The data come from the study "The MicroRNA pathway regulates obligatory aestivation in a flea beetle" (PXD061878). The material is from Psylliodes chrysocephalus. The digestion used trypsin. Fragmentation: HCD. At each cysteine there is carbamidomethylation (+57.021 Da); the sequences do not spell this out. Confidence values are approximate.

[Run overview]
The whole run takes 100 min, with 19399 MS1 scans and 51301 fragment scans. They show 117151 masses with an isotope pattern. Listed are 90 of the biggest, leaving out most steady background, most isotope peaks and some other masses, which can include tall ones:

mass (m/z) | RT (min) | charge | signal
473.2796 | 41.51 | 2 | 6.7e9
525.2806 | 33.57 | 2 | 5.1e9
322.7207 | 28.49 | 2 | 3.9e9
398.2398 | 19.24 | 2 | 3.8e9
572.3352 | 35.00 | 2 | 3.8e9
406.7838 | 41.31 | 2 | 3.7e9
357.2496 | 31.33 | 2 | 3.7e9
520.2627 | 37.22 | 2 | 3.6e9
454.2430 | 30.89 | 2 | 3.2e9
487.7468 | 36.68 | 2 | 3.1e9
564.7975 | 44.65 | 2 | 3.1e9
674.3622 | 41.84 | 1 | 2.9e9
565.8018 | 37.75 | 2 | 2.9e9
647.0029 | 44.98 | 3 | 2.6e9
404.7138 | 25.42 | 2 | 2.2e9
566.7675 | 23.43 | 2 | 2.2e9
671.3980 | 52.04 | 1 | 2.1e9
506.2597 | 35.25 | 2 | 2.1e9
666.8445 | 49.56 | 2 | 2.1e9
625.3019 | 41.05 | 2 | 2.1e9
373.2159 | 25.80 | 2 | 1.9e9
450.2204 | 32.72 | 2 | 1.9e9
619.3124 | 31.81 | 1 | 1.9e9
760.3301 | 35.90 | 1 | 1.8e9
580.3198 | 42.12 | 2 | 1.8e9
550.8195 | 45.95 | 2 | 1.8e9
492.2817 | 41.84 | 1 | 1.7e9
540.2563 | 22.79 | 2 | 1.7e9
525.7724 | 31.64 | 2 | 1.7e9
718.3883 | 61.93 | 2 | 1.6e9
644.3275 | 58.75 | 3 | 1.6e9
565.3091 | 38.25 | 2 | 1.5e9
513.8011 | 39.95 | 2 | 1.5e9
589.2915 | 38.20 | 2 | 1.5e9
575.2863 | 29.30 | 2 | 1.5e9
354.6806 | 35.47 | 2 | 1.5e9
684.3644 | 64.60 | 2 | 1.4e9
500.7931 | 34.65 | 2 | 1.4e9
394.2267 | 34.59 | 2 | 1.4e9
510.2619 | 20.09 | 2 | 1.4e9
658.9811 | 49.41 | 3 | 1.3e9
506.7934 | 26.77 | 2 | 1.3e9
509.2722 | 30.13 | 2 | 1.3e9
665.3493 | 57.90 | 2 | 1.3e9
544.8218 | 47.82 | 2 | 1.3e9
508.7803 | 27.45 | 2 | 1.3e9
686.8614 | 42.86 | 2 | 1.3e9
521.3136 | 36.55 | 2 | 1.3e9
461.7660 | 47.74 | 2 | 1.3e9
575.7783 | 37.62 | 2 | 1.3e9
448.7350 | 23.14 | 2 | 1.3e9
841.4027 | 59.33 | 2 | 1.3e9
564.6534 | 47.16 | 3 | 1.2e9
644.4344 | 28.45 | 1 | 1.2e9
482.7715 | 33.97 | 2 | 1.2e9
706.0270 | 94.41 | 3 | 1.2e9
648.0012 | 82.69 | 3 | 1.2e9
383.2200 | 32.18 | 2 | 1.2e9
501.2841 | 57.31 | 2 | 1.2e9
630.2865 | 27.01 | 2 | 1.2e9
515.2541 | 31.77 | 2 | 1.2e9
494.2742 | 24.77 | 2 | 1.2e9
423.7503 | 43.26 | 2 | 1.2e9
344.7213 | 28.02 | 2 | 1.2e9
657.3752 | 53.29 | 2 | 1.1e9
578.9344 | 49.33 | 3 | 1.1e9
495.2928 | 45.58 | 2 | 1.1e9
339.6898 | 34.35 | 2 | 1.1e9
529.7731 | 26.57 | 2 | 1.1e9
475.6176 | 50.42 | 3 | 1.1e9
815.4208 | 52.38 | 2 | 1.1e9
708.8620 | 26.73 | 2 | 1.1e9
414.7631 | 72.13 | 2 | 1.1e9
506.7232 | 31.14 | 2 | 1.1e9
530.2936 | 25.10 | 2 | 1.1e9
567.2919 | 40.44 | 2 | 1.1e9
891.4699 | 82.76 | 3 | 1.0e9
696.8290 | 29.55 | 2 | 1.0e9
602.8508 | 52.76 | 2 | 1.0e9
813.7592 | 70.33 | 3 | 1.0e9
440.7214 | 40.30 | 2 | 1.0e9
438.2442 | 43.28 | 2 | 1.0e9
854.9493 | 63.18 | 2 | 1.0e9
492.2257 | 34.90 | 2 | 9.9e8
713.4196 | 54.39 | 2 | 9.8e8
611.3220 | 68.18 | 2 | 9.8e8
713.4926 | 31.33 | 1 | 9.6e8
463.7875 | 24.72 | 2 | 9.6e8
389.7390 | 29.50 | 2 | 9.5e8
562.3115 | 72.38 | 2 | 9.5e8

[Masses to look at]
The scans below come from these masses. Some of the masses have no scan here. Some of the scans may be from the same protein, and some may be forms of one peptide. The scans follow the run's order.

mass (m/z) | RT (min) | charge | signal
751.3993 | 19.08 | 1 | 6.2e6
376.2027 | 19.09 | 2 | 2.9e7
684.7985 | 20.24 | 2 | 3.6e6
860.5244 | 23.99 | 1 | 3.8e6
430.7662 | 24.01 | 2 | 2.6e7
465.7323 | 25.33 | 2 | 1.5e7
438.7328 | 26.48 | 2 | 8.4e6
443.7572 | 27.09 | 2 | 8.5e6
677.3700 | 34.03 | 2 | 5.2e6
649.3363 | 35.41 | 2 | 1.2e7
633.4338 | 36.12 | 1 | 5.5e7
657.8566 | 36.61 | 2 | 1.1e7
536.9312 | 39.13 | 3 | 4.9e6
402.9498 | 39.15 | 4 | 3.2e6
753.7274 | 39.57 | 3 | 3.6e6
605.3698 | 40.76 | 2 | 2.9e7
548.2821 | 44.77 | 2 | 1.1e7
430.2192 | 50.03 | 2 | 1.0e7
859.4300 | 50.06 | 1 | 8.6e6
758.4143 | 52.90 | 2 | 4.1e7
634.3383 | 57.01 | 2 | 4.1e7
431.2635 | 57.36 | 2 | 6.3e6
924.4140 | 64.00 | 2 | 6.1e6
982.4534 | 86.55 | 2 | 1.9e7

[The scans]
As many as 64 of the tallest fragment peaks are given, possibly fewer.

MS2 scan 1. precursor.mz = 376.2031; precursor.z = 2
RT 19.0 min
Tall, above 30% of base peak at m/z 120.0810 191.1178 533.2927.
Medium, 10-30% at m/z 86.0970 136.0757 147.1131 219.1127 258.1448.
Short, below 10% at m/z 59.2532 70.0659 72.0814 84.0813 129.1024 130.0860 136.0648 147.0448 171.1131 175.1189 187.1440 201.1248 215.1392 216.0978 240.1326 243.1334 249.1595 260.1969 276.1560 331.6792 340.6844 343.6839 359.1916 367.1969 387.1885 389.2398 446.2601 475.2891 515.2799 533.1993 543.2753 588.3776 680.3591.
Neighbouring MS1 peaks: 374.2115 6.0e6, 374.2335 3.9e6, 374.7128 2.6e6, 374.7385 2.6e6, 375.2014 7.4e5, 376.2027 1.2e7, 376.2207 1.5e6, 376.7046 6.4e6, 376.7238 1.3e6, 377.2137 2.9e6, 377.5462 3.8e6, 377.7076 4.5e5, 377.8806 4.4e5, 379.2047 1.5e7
Putative IDs:
- AFSGLEK: 0.99
What each peak is:
- 147.1131: y1
- 276.1560: y2
- 389.2398: y3
- 446.2601: y4
- 533.2927: y5
- 680.3591: y6
- 340.6844: y6^2+
- 219.1127: b2
- 129.1024: y1-18
- 130.0860: y1-17
- 258.1448: y2-18
- 515.2799: y5-18
- 331.6792: y6-18^2+
- 191.1178: a2
- 367.1969: precursor-18^2+
- 171.1131: int(GL)
- 215.1392: int(LE-28)
- 243.1334: int(LE)
- 387.1885: int(SGLE)
- 84.0813: imm. K-17
- 86.0970: imm. L/I
- 120.0810: imm. F

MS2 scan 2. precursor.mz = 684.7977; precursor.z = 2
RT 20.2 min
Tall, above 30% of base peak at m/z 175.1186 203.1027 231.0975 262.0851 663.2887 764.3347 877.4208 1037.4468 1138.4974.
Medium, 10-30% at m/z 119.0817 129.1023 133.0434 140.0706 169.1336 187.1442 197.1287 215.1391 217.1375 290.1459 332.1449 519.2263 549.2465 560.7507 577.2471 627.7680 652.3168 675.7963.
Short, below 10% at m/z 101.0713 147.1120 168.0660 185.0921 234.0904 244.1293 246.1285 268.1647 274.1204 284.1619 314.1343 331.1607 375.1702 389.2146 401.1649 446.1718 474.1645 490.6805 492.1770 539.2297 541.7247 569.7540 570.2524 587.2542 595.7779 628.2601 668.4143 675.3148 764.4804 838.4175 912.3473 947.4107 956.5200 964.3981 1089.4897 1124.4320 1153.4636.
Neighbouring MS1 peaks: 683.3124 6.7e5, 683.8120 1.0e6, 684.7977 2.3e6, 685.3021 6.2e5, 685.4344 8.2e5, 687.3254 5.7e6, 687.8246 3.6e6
Putative IDs:
- TETCLTNCVDR: 0.99
What each peak is:
- 175.1186: y1
- 290.1459: y2
- 389.2146: y3
- 549.2465: y4
- 663.2887: y5
- 764.3347: y6
- 877.4208: y7
- 1037.4468: y8
- 519.2263: y8^2+
- 1138.4974: y9
- 569.7540: y9^2+
- 231.0975: b2
- 332.1449: b3
- 492.1770: b4
- 560.7507: y9-18^2+
- 314.1343: b3-18
- 474.1645: b4-18
- 587.2542: b5-18
- 203.1027: a2
- 675.7963: precursor-18^2+
- 187.1442: int(LT-28)
- 197.1287: int(LT-18)
- 215.1391: int(LT)
- 234.0904: int(TC-28)
- 246.1285: int(CL-28)
- 262.0851: int(TC)
- 274.1204: int(CL)
- 375.1702: int(TCL)
- 133.0434: imm. C(cam)
- 570.2524: y9^2+ iso1

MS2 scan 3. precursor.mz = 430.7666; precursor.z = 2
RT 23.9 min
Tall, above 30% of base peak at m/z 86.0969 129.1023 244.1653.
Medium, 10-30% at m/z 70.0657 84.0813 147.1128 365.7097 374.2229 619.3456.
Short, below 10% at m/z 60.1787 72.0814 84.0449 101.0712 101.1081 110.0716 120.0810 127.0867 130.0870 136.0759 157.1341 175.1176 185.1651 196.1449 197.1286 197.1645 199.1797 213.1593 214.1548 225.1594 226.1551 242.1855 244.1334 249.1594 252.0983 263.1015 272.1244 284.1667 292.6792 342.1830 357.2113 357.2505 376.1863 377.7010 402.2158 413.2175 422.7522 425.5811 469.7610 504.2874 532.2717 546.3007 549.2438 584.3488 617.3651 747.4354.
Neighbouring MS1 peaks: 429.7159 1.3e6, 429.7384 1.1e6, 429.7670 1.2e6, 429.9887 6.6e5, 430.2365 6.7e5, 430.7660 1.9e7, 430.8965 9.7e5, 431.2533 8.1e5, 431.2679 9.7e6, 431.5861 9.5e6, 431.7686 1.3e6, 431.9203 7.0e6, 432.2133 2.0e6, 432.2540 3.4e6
Putative IDs:
- LKDFLPK: 0.90
- LKDFIPK: 0.05
What each peak is (best match):
- 147.1128: y1
- 244.1653: y2
- 357.2505: y3
- 619.3456: y5
- 747.4354: y6
- 374.2229: y6^2+
- 242.1855: b2
- 357.2113: b3
- 504.2874: b4
- 617.3651: b5
- 129.1023: y1-18
- 130.0870: y1-17
- 226.1551: y2-18
- 365.7097: y6-17^2+
- 225.1594: b2-17
- 244.1334: b4-17^2+
- 263.1015: int(DF)
- 376.1863: int(DFL)
- 70.0657: imm. P
- 84.0813: imm. K-17
- 86.0969: imm. L/I
- 101.1081: imm. K
- 120.0810: imm. F

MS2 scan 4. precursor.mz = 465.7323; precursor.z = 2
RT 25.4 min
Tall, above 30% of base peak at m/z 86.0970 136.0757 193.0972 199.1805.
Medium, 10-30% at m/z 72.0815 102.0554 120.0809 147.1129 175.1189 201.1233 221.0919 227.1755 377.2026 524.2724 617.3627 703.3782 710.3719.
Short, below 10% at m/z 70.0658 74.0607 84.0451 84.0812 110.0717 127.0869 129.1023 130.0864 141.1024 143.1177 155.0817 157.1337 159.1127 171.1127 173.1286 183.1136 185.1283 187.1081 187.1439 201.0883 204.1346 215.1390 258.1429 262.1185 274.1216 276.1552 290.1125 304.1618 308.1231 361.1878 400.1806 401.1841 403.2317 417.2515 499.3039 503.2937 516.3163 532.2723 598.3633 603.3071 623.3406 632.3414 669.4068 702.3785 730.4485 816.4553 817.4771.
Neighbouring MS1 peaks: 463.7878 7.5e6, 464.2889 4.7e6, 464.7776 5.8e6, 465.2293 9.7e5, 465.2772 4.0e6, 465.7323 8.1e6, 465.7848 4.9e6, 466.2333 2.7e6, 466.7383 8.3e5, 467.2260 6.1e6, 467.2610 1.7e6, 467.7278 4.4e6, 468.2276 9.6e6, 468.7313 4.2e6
Putative IDs:
- GYSVFTEK: 0.99
What each peak is:
- 147.1129: y1
- 276.1552: y2
- 377.2026: y3
- 524.2724: y4
- 623.3406: y5
- 710.3719: y6
- 221.0919: b2
- 308.1231: b3
- 129.1023: y1-18
- 130.0864: y1-17
- 258.1429: y2-18
- 290.1125: b3-18
- 193.0972: a2
- 72.0815: imm. V
- 74.0607: imm. T
- 84.0451: imm. E-18
- 84.0812: imm. K-17
- 102.0554: imm. E
- 120.0809: imm. F
- 136.0757: imm. Y

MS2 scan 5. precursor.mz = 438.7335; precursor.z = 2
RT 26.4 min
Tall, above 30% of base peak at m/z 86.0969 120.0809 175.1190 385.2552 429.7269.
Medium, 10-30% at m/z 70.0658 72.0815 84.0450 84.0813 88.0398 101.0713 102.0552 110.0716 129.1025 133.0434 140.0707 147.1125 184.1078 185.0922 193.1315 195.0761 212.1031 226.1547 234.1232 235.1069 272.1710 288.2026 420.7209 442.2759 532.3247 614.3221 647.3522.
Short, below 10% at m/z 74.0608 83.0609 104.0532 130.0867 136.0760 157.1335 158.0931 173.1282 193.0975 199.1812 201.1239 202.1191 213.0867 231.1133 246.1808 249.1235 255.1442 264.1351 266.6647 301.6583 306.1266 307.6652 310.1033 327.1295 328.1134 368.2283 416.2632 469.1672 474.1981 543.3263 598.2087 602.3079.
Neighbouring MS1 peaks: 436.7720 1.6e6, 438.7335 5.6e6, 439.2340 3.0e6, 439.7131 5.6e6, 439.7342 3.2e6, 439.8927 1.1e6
Putative IDs:
- QTDFPLR: 0.99
What each peak is:
- 175.1190: y1
- 288.2026: y2
- 385.2552: y3
- 532.3247: y4
- 266.6647: y4^2+
- 647.3522: y5
- 158.0931: y1-17
- 368.2283: y3-17
- 212.1031: b2-18
- 213.0867: b2-17
- 327.1295: b3-18
- 328.1134: b3-17
- 474.1981: b4-18
- 101.0713: a1
- 202.1191: a2
- 429.7269: precursor-18^2+
- 70.0658: imm. P
- 74.0608: imm. T
- 84.0450: imm. Q-17
- 86.0969: imm. L/I
- 88.0398: imm. D
- 120.0809: imm. F

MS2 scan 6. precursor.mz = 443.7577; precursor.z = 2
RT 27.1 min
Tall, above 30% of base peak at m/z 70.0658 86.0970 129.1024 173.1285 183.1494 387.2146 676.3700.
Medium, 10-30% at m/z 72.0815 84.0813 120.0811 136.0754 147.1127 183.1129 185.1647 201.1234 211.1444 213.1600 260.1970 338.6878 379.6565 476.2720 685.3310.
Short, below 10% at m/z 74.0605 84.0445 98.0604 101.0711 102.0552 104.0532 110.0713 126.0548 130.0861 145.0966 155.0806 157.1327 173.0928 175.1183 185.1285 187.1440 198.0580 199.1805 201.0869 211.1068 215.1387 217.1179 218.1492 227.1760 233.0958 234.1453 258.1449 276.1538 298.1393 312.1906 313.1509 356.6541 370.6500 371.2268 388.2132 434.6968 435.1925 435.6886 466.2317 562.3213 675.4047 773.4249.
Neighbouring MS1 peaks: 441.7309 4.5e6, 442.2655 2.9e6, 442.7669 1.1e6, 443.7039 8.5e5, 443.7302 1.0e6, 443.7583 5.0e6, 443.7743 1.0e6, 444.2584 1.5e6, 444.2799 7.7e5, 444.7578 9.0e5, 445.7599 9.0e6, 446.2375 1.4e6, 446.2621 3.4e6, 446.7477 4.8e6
Putative IDs:
- IPPITMSK: 0.98
What each peak is:
- 147.1127: y1
- 234.1453: y2
- 466.2317: y4
- 676.3700: y6
- 338.6878: y6^2+
- 773.4249: y7
- 387.2146: y7^2+
- 211.1444: b2
- 129.1024: y1-18
- 130.0861: y1-17
- 217.1179: y2-17
- 183.1494: a2
- 187.1440: int(IT-28)
- 215.1387: int(IT)
- 233.0958: int(TM)
- 312.1906: int(PIT)
- 70.0658: imm. P
- 74.0605: imm. T
- 84.0813: imm. K-17
- 86.0970: imm. L/I
- 104.0532: imm. M

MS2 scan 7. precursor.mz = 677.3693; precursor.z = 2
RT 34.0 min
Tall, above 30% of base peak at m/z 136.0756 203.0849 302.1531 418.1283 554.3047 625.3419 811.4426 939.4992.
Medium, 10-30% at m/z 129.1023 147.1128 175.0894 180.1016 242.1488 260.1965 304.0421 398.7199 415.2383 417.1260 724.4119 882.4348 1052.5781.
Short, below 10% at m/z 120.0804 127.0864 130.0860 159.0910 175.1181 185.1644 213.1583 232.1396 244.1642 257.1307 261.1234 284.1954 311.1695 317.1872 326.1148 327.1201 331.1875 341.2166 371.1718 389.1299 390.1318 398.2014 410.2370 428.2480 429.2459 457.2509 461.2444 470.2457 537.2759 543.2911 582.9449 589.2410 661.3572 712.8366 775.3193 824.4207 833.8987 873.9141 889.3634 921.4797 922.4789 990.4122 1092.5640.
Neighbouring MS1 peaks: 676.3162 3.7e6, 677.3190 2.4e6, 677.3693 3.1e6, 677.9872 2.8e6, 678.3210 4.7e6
Putative IDs:
- AMVLQSVAPPQGR: 0.99
What each peak is:
- 175.1181: y1
- 232.1396: y2
- 457.2509: y4
- 554.3047: y5
- 625.3419: y6
- 724.4119: y7
- 811.4426: y8
- 939.4992: y9
- 1052.5781: y10
- 203.0849: b2
- 302.1531: b3
- 415.2383: b4
- 543.2911: b5
- 537.2759: y5-17
- 921.4797: y9-18
- 922.4789: y9-17
- 461.2444: y9-18^2+
- 175.0894: a2
- 185.1644: int(VL-28)
- 213.1583: int(VL)
- 242.1488: int(LQ)
- 341.2166: int(VLQ)
- 428.2480: int(VLQS)

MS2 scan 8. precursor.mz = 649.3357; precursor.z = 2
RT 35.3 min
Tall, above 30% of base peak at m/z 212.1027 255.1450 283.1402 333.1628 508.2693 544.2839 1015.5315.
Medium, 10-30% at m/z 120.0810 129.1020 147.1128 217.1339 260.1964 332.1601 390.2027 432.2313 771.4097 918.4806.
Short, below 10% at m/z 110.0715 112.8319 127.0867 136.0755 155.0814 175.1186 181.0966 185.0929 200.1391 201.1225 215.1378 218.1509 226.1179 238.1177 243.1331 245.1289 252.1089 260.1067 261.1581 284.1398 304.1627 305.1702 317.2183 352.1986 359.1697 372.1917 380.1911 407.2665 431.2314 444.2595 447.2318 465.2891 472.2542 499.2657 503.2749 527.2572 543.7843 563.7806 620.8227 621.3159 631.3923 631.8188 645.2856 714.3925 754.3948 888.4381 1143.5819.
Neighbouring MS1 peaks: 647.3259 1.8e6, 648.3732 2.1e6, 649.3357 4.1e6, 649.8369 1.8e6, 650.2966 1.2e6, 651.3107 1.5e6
Putative IDs:
- GPGAPFGGLPGQSR: 0.99
What each peak is:
- 175.1186: y1
- 390.2027: y3
- 447.2318: y4
- 544.2839: y5
- 714.3925: y7
- 771.4097: y8
- 918.4806: y9
- 1015.5315: y10
- 508.2693: y10^2+
- 543.7843: y11^2+
- 1143.5819: y12
- 620.8227: y13^2+
- 155.0814: b2
- 212.1027: b3
- 283.1402: b4
- 380.1911: b5
- 527.2572: b6
- 754.3948: b9
- 245.1289: y2-17
- 372.1917: y3-18
- 499.2657: y10-18^2+
- 563.7806: y12-17^2+
- 127.0867: a2
- 255.1450: a4
- 352.1986: a5
- 226.1179: int(PGA)
- 359.1697: int(PFGG)
- 472.2542: int(PFGGL)
- 120.0810: imm. F

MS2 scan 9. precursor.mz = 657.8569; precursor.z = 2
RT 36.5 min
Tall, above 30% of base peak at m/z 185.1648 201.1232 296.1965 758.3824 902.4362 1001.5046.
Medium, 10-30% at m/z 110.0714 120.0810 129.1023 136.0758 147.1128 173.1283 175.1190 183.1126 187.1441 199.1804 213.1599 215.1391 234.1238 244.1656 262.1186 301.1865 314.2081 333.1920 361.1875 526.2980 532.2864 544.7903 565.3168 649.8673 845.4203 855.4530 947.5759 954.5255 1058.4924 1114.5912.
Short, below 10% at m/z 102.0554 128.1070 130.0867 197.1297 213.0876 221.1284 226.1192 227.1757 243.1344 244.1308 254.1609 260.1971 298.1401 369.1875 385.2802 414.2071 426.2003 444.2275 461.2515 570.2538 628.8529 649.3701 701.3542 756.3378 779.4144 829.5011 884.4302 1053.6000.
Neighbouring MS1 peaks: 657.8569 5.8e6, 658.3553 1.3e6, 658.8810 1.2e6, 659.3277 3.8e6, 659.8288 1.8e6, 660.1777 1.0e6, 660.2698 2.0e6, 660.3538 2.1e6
Putative IDs:
- VTIVGSPEAQWK: 0.99
What each peak is:
- 147.1128: y1
- 333.1920: y2
- 461.2515: y3
- 532.2864: y4
- 758.3824: y6
- 845.4203: y7
- 902.4362: y8
- 1001.5046: y9
- 1114.5912: y10
- 201.1232: b2
- 314.2081: b3
- 129.1023: y1-18
- 130.0867: y1-17
- 444.2275: y3-17
- 414.2071: y7-18^2+
- 884.4302: y8-18
- 183.1126: b2-18
- 296.1965: b3-18
- 173.1283: a2
- 185.1648: int(IV-28)
- 187.1441: int(TI-28)
- 197.1297: int(TI-18)
- 213.1599: int(IV)
- 215.1391: int(TI)
- 226.1192: int(VGS-18)
- 244.1308: int(VGS)
- 298.1401: int(PEA)
- 426.2003: int(PEAQ)
- 102.0554: imm. E

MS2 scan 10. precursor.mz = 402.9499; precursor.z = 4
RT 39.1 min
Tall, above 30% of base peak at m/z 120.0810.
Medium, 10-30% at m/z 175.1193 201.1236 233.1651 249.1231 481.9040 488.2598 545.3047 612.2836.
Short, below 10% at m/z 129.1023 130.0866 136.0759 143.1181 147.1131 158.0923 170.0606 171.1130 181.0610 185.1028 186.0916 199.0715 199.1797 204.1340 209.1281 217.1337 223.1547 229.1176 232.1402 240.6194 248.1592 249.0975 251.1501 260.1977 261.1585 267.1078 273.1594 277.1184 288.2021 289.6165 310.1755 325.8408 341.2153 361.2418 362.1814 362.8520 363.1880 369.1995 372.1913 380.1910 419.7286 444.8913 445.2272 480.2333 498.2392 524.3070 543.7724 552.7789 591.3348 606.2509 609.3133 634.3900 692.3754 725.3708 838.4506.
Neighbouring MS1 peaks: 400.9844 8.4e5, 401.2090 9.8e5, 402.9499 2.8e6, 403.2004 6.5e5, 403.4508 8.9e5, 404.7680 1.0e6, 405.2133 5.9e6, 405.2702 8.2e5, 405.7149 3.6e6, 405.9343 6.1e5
Putative IDs:
- FEDIEHLLNEHGR: 0.99
What each peak is:
- 175.1193: y1
- 232.1402: y2
- 369.1995: y3
- 185.1028: y3^2+
- 498.2392: y4
- 612.2836: y5
- 725.3708: y6
- 363.1880: y6^2+
- 838.4506: y7
- 419.7286: y7^2+
- 488.2598: y8^2+
- 325.8408: y8^3+
- 552.7789: y9^2+
- 609.3133: y10^2+
- 444.8913: y11^3+
- 277.1184: b2
- 158.0923: y1-17
- 480.2333: y4-18
- 240.6194: y4-18^2+
- 543.7724: y9-18^2+
- 249.1231: a2
- 201.1236: int(DI-28)
- 223.1547: int(HL-28)
- 229.1176: int(DI)
- 249.0975: int(EH-18)
- 251.1501: int(HL)
- 267.1078: int(EH)
- 341.2153: int(LLN)
- 362.1814: int(IEH-18)
- 380.1910: int(IEH)
- 120.0810: imm. F
- 445.2272: y11^3+ iso1

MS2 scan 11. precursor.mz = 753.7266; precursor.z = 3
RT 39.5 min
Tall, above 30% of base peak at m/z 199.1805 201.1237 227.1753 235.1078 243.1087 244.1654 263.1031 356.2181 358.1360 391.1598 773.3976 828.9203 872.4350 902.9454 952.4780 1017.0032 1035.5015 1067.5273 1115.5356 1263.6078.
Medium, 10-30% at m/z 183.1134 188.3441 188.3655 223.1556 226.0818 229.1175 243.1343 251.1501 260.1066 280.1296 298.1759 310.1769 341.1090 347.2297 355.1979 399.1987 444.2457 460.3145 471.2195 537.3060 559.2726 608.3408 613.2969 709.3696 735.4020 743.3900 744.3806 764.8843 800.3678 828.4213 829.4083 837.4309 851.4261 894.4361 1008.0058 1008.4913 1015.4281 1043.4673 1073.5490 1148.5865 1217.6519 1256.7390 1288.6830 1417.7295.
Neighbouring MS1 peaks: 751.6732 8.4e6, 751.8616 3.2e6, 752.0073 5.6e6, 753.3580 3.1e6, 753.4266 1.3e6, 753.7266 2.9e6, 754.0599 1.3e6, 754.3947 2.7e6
Putative IDs:
- ILEVMQQEANNTNKGEISLK: 0.99
What each peak is:
- 347.2297: y3
- 460.3145: y4
- 1217.6519: y11
- 1288.6830: y12
- 1417.7295: y13
- 709.3696: y13^2+
- 773.3976: y14^2+
- 837.4309: y15^2+
- 902.9454: y16^2+
- 952.4780: y17^2+
- 1017.0032: y18^2+
- 1073.5490: y19^2+
- 227.1753: b2
- 356.2181: b3
- 764.8843: y14-17^2+
- 828.4213: y15-18^2+
- 828.9203: y15-17^2+
- 894.4361: y16-17^2+
- 1008.0058: y18-18^2+
- 1008.4913: y18-17^2+
- 199.1805: a2
- 183.1134: int(IS-18)
- 201.1237: int(IS)
- 229.1175: int(EV)
- 243.1343: int(LE)
- 260.1066: int(MQ)

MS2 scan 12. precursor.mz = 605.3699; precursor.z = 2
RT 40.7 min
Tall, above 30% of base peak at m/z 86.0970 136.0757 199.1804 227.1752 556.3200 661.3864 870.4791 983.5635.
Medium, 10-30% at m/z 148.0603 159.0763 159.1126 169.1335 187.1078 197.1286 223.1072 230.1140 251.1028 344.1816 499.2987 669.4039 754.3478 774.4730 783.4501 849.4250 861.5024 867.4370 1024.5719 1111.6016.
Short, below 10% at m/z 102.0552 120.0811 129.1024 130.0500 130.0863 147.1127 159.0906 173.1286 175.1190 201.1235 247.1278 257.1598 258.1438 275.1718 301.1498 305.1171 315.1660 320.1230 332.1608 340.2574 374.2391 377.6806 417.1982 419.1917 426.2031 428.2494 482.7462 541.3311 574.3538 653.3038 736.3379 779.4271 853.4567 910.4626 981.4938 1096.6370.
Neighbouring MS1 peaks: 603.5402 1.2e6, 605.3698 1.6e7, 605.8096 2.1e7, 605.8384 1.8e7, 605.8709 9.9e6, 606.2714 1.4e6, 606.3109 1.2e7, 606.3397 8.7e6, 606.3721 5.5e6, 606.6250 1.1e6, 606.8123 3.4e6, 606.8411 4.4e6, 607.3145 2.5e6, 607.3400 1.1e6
Putative IDs:
- IIISNLGPQVR: 0.99
What each peak is:
- 175.1190: y1
- 499.2987: y4
- 556.3200: y5
- 669.4039: y6
- 783.4501: y7
- 870.4791: y8
- 983.5635: y9
- 1096.6370: y10
- 227.1752: b2
- 340.2574: b3
- 541.3311: b5
- 257.1598: y2-17
- 853.4567: y8-17
- 199.1804: a2
- 173.1286: int(IS-28)
- 201.1235: int(IS)
- 315.1660: int(ISN)
- 428.2494: int(IISN)
- 86.0970: imm. L/I
Probable second peptide in the scan: VSYSISSLVQK (2+), giving y1 147.1127, b2 187.1078, y2 275.1718, y3 374.2391, y5 574.3538, y6 661.3864, y7 774.4730, y8 861.5024, y9 1024.5719, y10 1111.6016

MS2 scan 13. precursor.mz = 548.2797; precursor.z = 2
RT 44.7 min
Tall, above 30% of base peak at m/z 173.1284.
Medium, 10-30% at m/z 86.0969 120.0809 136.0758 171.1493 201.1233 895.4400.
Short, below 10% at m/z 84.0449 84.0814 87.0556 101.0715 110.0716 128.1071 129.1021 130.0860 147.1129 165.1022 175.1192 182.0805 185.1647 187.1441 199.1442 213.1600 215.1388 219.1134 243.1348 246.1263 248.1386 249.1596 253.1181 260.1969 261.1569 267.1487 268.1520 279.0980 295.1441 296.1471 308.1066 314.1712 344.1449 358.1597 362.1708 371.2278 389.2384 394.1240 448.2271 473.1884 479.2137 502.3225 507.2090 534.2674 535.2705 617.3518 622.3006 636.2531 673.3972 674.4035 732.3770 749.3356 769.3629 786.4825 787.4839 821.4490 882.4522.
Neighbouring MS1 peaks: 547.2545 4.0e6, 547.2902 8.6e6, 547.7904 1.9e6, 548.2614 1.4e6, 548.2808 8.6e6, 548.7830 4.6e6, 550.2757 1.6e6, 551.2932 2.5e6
Putative IDs:
- SIYDDIEIK: 0.99
What each peak is:
- 147.1129: y1
- 260.1969: y2
- 389.2384: y3
- 502.3225: y4
- 617.3518: y5
- 732.3770: y6
- 895.4400: y7
- 448.2271: y7^2+
- 201.1233: b2
- 479.2137: b4
- 129.1021: y1-18
- 130.0860: y1-17
- 371.2278: y3-18
- 173.1284: a2
- 215.1388: int(IE-28)
- 243.1348: int(IE)
- 279.0980: int(YD)
- 344.1449: int(DDI)
- 358.1597: int(DIE)
- 394.1240: int(YDD)
- 473.1884: int(DDIE)
- 507.2090: int(IYDD)
- 84.0449: imm. E-18
- 84.0814: imm. K-17
- 86.0969: imm. L/I
- 136.0758: imm. Y

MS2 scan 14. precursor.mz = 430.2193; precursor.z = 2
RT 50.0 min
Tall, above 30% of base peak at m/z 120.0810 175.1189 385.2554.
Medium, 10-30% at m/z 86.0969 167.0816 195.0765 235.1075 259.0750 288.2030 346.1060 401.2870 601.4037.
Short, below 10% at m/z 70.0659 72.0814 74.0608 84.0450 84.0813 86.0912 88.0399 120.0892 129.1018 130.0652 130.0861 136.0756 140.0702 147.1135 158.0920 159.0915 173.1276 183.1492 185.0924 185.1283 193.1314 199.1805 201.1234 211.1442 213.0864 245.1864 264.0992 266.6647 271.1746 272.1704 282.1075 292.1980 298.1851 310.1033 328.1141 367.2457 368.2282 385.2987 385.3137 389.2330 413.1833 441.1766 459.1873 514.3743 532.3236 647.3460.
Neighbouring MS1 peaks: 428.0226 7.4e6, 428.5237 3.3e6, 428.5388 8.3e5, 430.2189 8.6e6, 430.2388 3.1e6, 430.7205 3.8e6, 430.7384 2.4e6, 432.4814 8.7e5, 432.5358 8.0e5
Relative to scan 5, the neutral mass is about 17.03 Da lighter. Recurring here: scan 5's y1, y2, y3, y4, y4^2+ and y5.
Putative IDs:
- [Gln->pyro-Glu]-QTDFPLR: 0.99
What each peak is:
- 175.1189: y1
- 288.2030: y2
- 385.2554: y3
- 532.3236: y4
- 266.6647: y4^2+
- 647.3460: y5
- 213.0864: b2
- 328.1141: b3
- 158.0920: y1-17
- 271.1746: y2-17
- 367.2457: y3-18
- 368.2282: y3-17
- 195.0765: b2-18
- 310.1033: b3-18
- 84.0450: a1
- 185.0924: a2
- 183.1492: int(PL-28)
- 211.1442: int(PL)
- 70.0659: imm. P
- 74.0608: imm. T
- 86.0969: imm. L/I
- 88.0399: imm. D
- 120.0810: imm. F

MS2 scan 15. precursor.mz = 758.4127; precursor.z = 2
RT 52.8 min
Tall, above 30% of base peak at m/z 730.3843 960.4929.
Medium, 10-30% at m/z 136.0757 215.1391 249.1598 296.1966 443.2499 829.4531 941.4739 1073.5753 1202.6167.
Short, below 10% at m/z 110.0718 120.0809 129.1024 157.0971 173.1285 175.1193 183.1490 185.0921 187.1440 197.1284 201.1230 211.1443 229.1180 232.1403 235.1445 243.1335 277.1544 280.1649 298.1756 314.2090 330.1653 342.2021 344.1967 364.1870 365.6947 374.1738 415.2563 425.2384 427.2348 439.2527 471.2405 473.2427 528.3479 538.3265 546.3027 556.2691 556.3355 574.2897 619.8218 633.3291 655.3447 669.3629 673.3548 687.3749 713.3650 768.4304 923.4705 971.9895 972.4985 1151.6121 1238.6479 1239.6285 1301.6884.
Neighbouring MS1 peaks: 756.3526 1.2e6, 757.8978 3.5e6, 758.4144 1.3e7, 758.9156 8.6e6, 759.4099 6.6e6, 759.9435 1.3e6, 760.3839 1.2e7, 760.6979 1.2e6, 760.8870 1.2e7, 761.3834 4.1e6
Putative IDs:
- LTVEIMVPSSQVGR: 0.99
What each peak is:
- 175.1193: y1
- 232.1403: y2
- 546.3027: y5
- 633.3291: y6
- 730.3843: y7
- 365.6947: y7^2+
- 829.4531: y8
- 960.4929: y9
- 1073.5753: y10
- 1202.6167: y11
- 1301.6884: y12
- 215.1391: b2
- 314.2090: b3
- 443.2499: b4
- 556.3355: b5
- 687.3749: b6
- 197.1284: b2-18
- 296.1966: b3-18
- 425.2384: b4-18
- 538.3265: b5-18
- 669.3629: b6-18
- 768.4304: b7-18
- 187.1440: a2
- 415.2563: a4
- 129.1024: int(VG-28)
- 157.0971: int(VG)
- 173.1285: int(TV-28)
- 185.0921: int(PS)
- 201.1230: int(TV)
- 229.1180: int(VE)
- 243.1335: int(EI)
- 330.1653: int(TVE)
- 342.2021: int(VEI)
- 374.1738: int(EIM)
- 473.2427: int(VEIM)
- 556.2691: int(PSSQVG)

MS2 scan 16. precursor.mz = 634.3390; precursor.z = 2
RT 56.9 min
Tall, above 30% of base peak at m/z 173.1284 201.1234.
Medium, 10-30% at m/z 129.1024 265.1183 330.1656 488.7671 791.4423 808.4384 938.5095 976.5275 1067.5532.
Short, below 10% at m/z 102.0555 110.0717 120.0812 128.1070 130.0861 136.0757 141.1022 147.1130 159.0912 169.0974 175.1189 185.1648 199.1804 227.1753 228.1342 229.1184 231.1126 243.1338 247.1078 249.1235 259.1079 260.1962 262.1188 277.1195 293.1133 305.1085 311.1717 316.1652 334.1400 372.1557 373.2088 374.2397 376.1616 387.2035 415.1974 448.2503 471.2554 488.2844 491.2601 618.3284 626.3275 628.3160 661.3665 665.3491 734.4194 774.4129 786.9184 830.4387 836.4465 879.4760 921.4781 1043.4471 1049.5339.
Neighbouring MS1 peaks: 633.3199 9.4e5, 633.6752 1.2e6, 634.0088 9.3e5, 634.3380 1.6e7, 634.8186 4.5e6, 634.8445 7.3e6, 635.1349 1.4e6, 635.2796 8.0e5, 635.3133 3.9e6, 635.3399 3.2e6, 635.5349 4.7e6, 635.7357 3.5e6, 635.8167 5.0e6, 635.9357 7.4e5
Putative IDs:
- SIEFGVFNNLK: 0.99
What each peak is:
- 147.1130: y1
- 260.1962: y2
- 374.2397: y3
- 488.2844: y4
- 734.4194: y6
- 791.4423: y7
- 938.5095: y8
- 1067.5532: y9
- 201.1234: b2
- 330.1656: b3
- 129.1024: y1-18
- 130.0861: y1-17
- 471.2554: y4-17
- 618.3284: y5-17
- 774.4129: y7-17
- 921.4781: y8-17
- 1049.5339: y9-18
- 173.1284: a2
- 228.1342: int(NL)
- 243.1338: int(IE)
- 249.1235: int(EF-28)
- 259.1079: int(EF-18)
- 262.1188: int(FN)
- 277.1195: int(EF)
- 334.1400: int(EFG)
- 376.1616: int(FNN)
- 102.0555: imm. E
- 120.0812: imm. F

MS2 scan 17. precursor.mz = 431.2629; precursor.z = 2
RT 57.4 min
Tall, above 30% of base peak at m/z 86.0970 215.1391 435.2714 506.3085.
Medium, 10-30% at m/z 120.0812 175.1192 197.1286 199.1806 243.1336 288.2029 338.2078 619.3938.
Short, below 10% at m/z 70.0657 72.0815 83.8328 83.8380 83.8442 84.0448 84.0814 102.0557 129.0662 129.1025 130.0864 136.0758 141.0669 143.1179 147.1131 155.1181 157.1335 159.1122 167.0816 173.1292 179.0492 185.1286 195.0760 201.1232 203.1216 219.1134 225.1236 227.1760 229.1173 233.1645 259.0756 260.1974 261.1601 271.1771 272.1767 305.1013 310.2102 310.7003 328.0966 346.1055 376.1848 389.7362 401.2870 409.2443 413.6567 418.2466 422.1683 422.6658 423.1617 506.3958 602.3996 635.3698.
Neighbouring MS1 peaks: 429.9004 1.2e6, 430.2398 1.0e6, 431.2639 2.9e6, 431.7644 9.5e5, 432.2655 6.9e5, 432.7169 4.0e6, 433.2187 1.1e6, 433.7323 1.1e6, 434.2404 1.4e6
Putative IDs:
- ELLAFLR: 0.98
What each peak is:
- 175.1192: y1
- 288.2029: y2
- 435.2714: y3
- 506.3085: y4
- 619.3938: y5
- 243.1336: b2
- 271.1771: y2-17
- 418.2466: y3-17
- 225.1236: b2-18
- 338.2078: b3-18
- 409.2443: b4-18
- 102.0557: a1
- 215.1391: a2
- 157.1335: int(LA-28)
- 185.1286: int(LA)
- 199.1806: int(LL-28)
- 219.1134: int(AF)
- 227.1760: int(LL)
- 233.1645: int(FL-28)
- 261.1601: int(FL)
- 84.0448: imm. E-18
- 86.0970: imm. L/I
- 120.0812: imm. F

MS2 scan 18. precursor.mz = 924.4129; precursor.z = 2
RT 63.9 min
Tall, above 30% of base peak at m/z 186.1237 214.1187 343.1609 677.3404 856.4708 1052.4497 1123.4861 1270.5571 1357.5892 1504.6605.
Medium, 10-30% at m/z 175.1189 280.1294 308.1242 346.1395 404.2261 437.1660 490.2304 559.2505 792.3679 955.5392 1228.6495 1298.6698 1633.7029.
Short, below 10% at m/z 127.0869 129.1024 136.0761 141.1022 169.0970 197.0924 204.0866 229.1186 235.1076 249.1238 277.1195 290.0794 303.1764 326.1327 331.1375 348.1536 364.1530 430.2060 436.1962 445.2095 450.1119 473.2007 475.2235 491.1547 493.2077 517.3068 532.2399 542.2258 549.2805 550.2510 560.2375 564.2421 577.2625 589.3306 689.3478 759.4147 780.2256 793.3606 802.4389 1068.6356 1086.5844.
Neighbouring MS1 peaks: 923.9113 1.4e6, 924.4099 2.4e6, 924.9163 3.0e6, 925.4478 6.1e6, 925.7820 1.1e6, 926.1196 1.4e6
Putative IDs:
- NVEFSFAEMDCITQR with an M+1 precursor: 0.99
What each peak is:
- 175.1189: y1
- 303.1764: y2
- 404.2261: y3
- 517.3068: y4
- 677.3404: y5
- 792.3679: y6
- 1052.4497: y8
- 1123.4861: y9
- 1270.5571: y10
- 1357.5892: y11
- 1504.6605: y12
- 1633.7029: y13
- 214.1187: b2
- 343.1609: b3
- 490.2304: b4
- 577.2625: b5
- 197.0924: b2-17
- 326.1327: b3-17
- 473.2007: b4-17
- 559.2505: b5-18
- 560.2375: b5-17
- 186.1237: a2
- 229.1186: int(VE)
- 235.1076: int(FS)
- 249.1238: int(EF-28)
- 277.1195: int(EF)
- 346.1395: int(EFS-18)
- 348.1536: int(FAE)
- 364.1530: int(EFS)

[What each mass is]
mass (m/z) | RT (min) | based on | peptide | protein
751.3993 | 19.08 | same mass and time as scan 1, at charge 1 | AFSGLEK | Uncharacterized protein (A0A9P0GH83)
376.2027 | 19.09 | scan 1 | AFSGLEK | Uncharacterized protein (A0A9P0GH83)
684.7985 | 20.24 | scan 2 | TETCLTNCVDR | Mitochondrial import inner membrane translocase subunit (A0A9P0CFH7)
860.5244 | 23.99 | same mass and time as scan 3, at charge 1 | LKDFLPK | Uncharacterized protein (A0A9P0GH83)
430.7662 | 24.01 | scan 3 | LKDFLPK | Uncharacterized protein (A0A9P0GH83)
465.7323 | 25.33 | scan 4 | GYSVFTEK | Uncharacterized protein (A0A9P0GH83)
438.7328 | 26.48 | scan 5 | QTDFPLR | RRM domain-containing protein (A0A9P0G9Z4)
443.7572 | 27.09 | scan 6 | IPPITMSK | RRM domain-containing protein (A0A9P0G9Z4)
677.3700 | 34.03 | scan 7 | AMVLQSVAPPQGR | RRM domain-containing protein (A0A9P0G9Z4)
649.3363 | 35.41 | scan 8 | GPGAPFGGLPGQSR | RRM domain-containing protein (A0A9P0G9Z4)
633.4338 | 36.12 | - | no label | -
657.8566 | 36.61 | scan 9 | VTIVGSPEAQWK | RRM domain-containing protein (A0A9P0G9Z4)
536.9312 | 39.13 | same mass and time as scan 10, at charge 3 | FEDIEHLLNEHGR | RRM domain-containing protein (A0A9P0G9Z4)
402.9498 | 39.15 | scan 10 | FEDIEHLLNEHGR | RRM domain-containing protein (A0A9P0G9Z4)
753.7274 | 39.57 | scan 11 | ILEVMQQEANNTNKGEISLK | RRM domain-containing protein (A0A9P0G9Z4)
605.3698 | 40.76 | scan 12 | IIISNLGPQVR | RRM domain-containing protein (A0A9P0G9Z4)
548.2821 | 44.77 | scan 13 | SIYDDIEIK | Uncharacterized protein (A0A9P0GH83)
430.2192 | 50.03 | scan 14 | [Gln->pyro-Glu]-QTDFPLR | RRM domain-containing protein (A0A9P0G9Z4)
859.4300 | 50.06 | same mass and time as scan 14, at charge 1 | [Gln->pyro-Glu]-QTDFPLR | RRM domain-containing protein (A0A9P0G9Z4)
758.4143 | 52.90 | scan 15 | LTVEIMVPSSQVGR | RRM domain-containing protein (A0A9P0G9Z4)
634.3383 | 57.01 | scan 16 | SIEFGVFNNLK | Uncharacterized protein (A0A9P0GH83)
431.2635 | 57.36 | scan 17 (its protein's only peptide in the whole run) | ELLAFLR | Carboxylic ester hydrolase (A0A9P0GHM9) (rests on one peptide)
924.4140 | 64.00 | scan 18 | NVEFSFAEMDCITQR with an M+1 precursor | Uncharacterized protein (A0A9P0GH83)
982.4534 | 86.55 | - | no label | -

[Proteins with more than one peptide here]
- Scans 1, 3, 4, 13, 16 and 18: 6 peptides of Uncharacterized protein (PSYICH_LOCUS15751, A0A9P0GH83). These scans cover residues 45-52, 63-78, 132-142, 241-247 and 321-335 of its 378 residues.
- Scans 5, 6, 7, 8, 9, 10, 11, 12, 14 and 15: 9 peptides of RRM domain-containing protein (PSYICH_LOCUS3163, A0A9P0G9Z4). These scans cover residues 7-14, 113-136, 196-216, 277-296, 477-488, 511-524 and 578-590 of its 612 residues.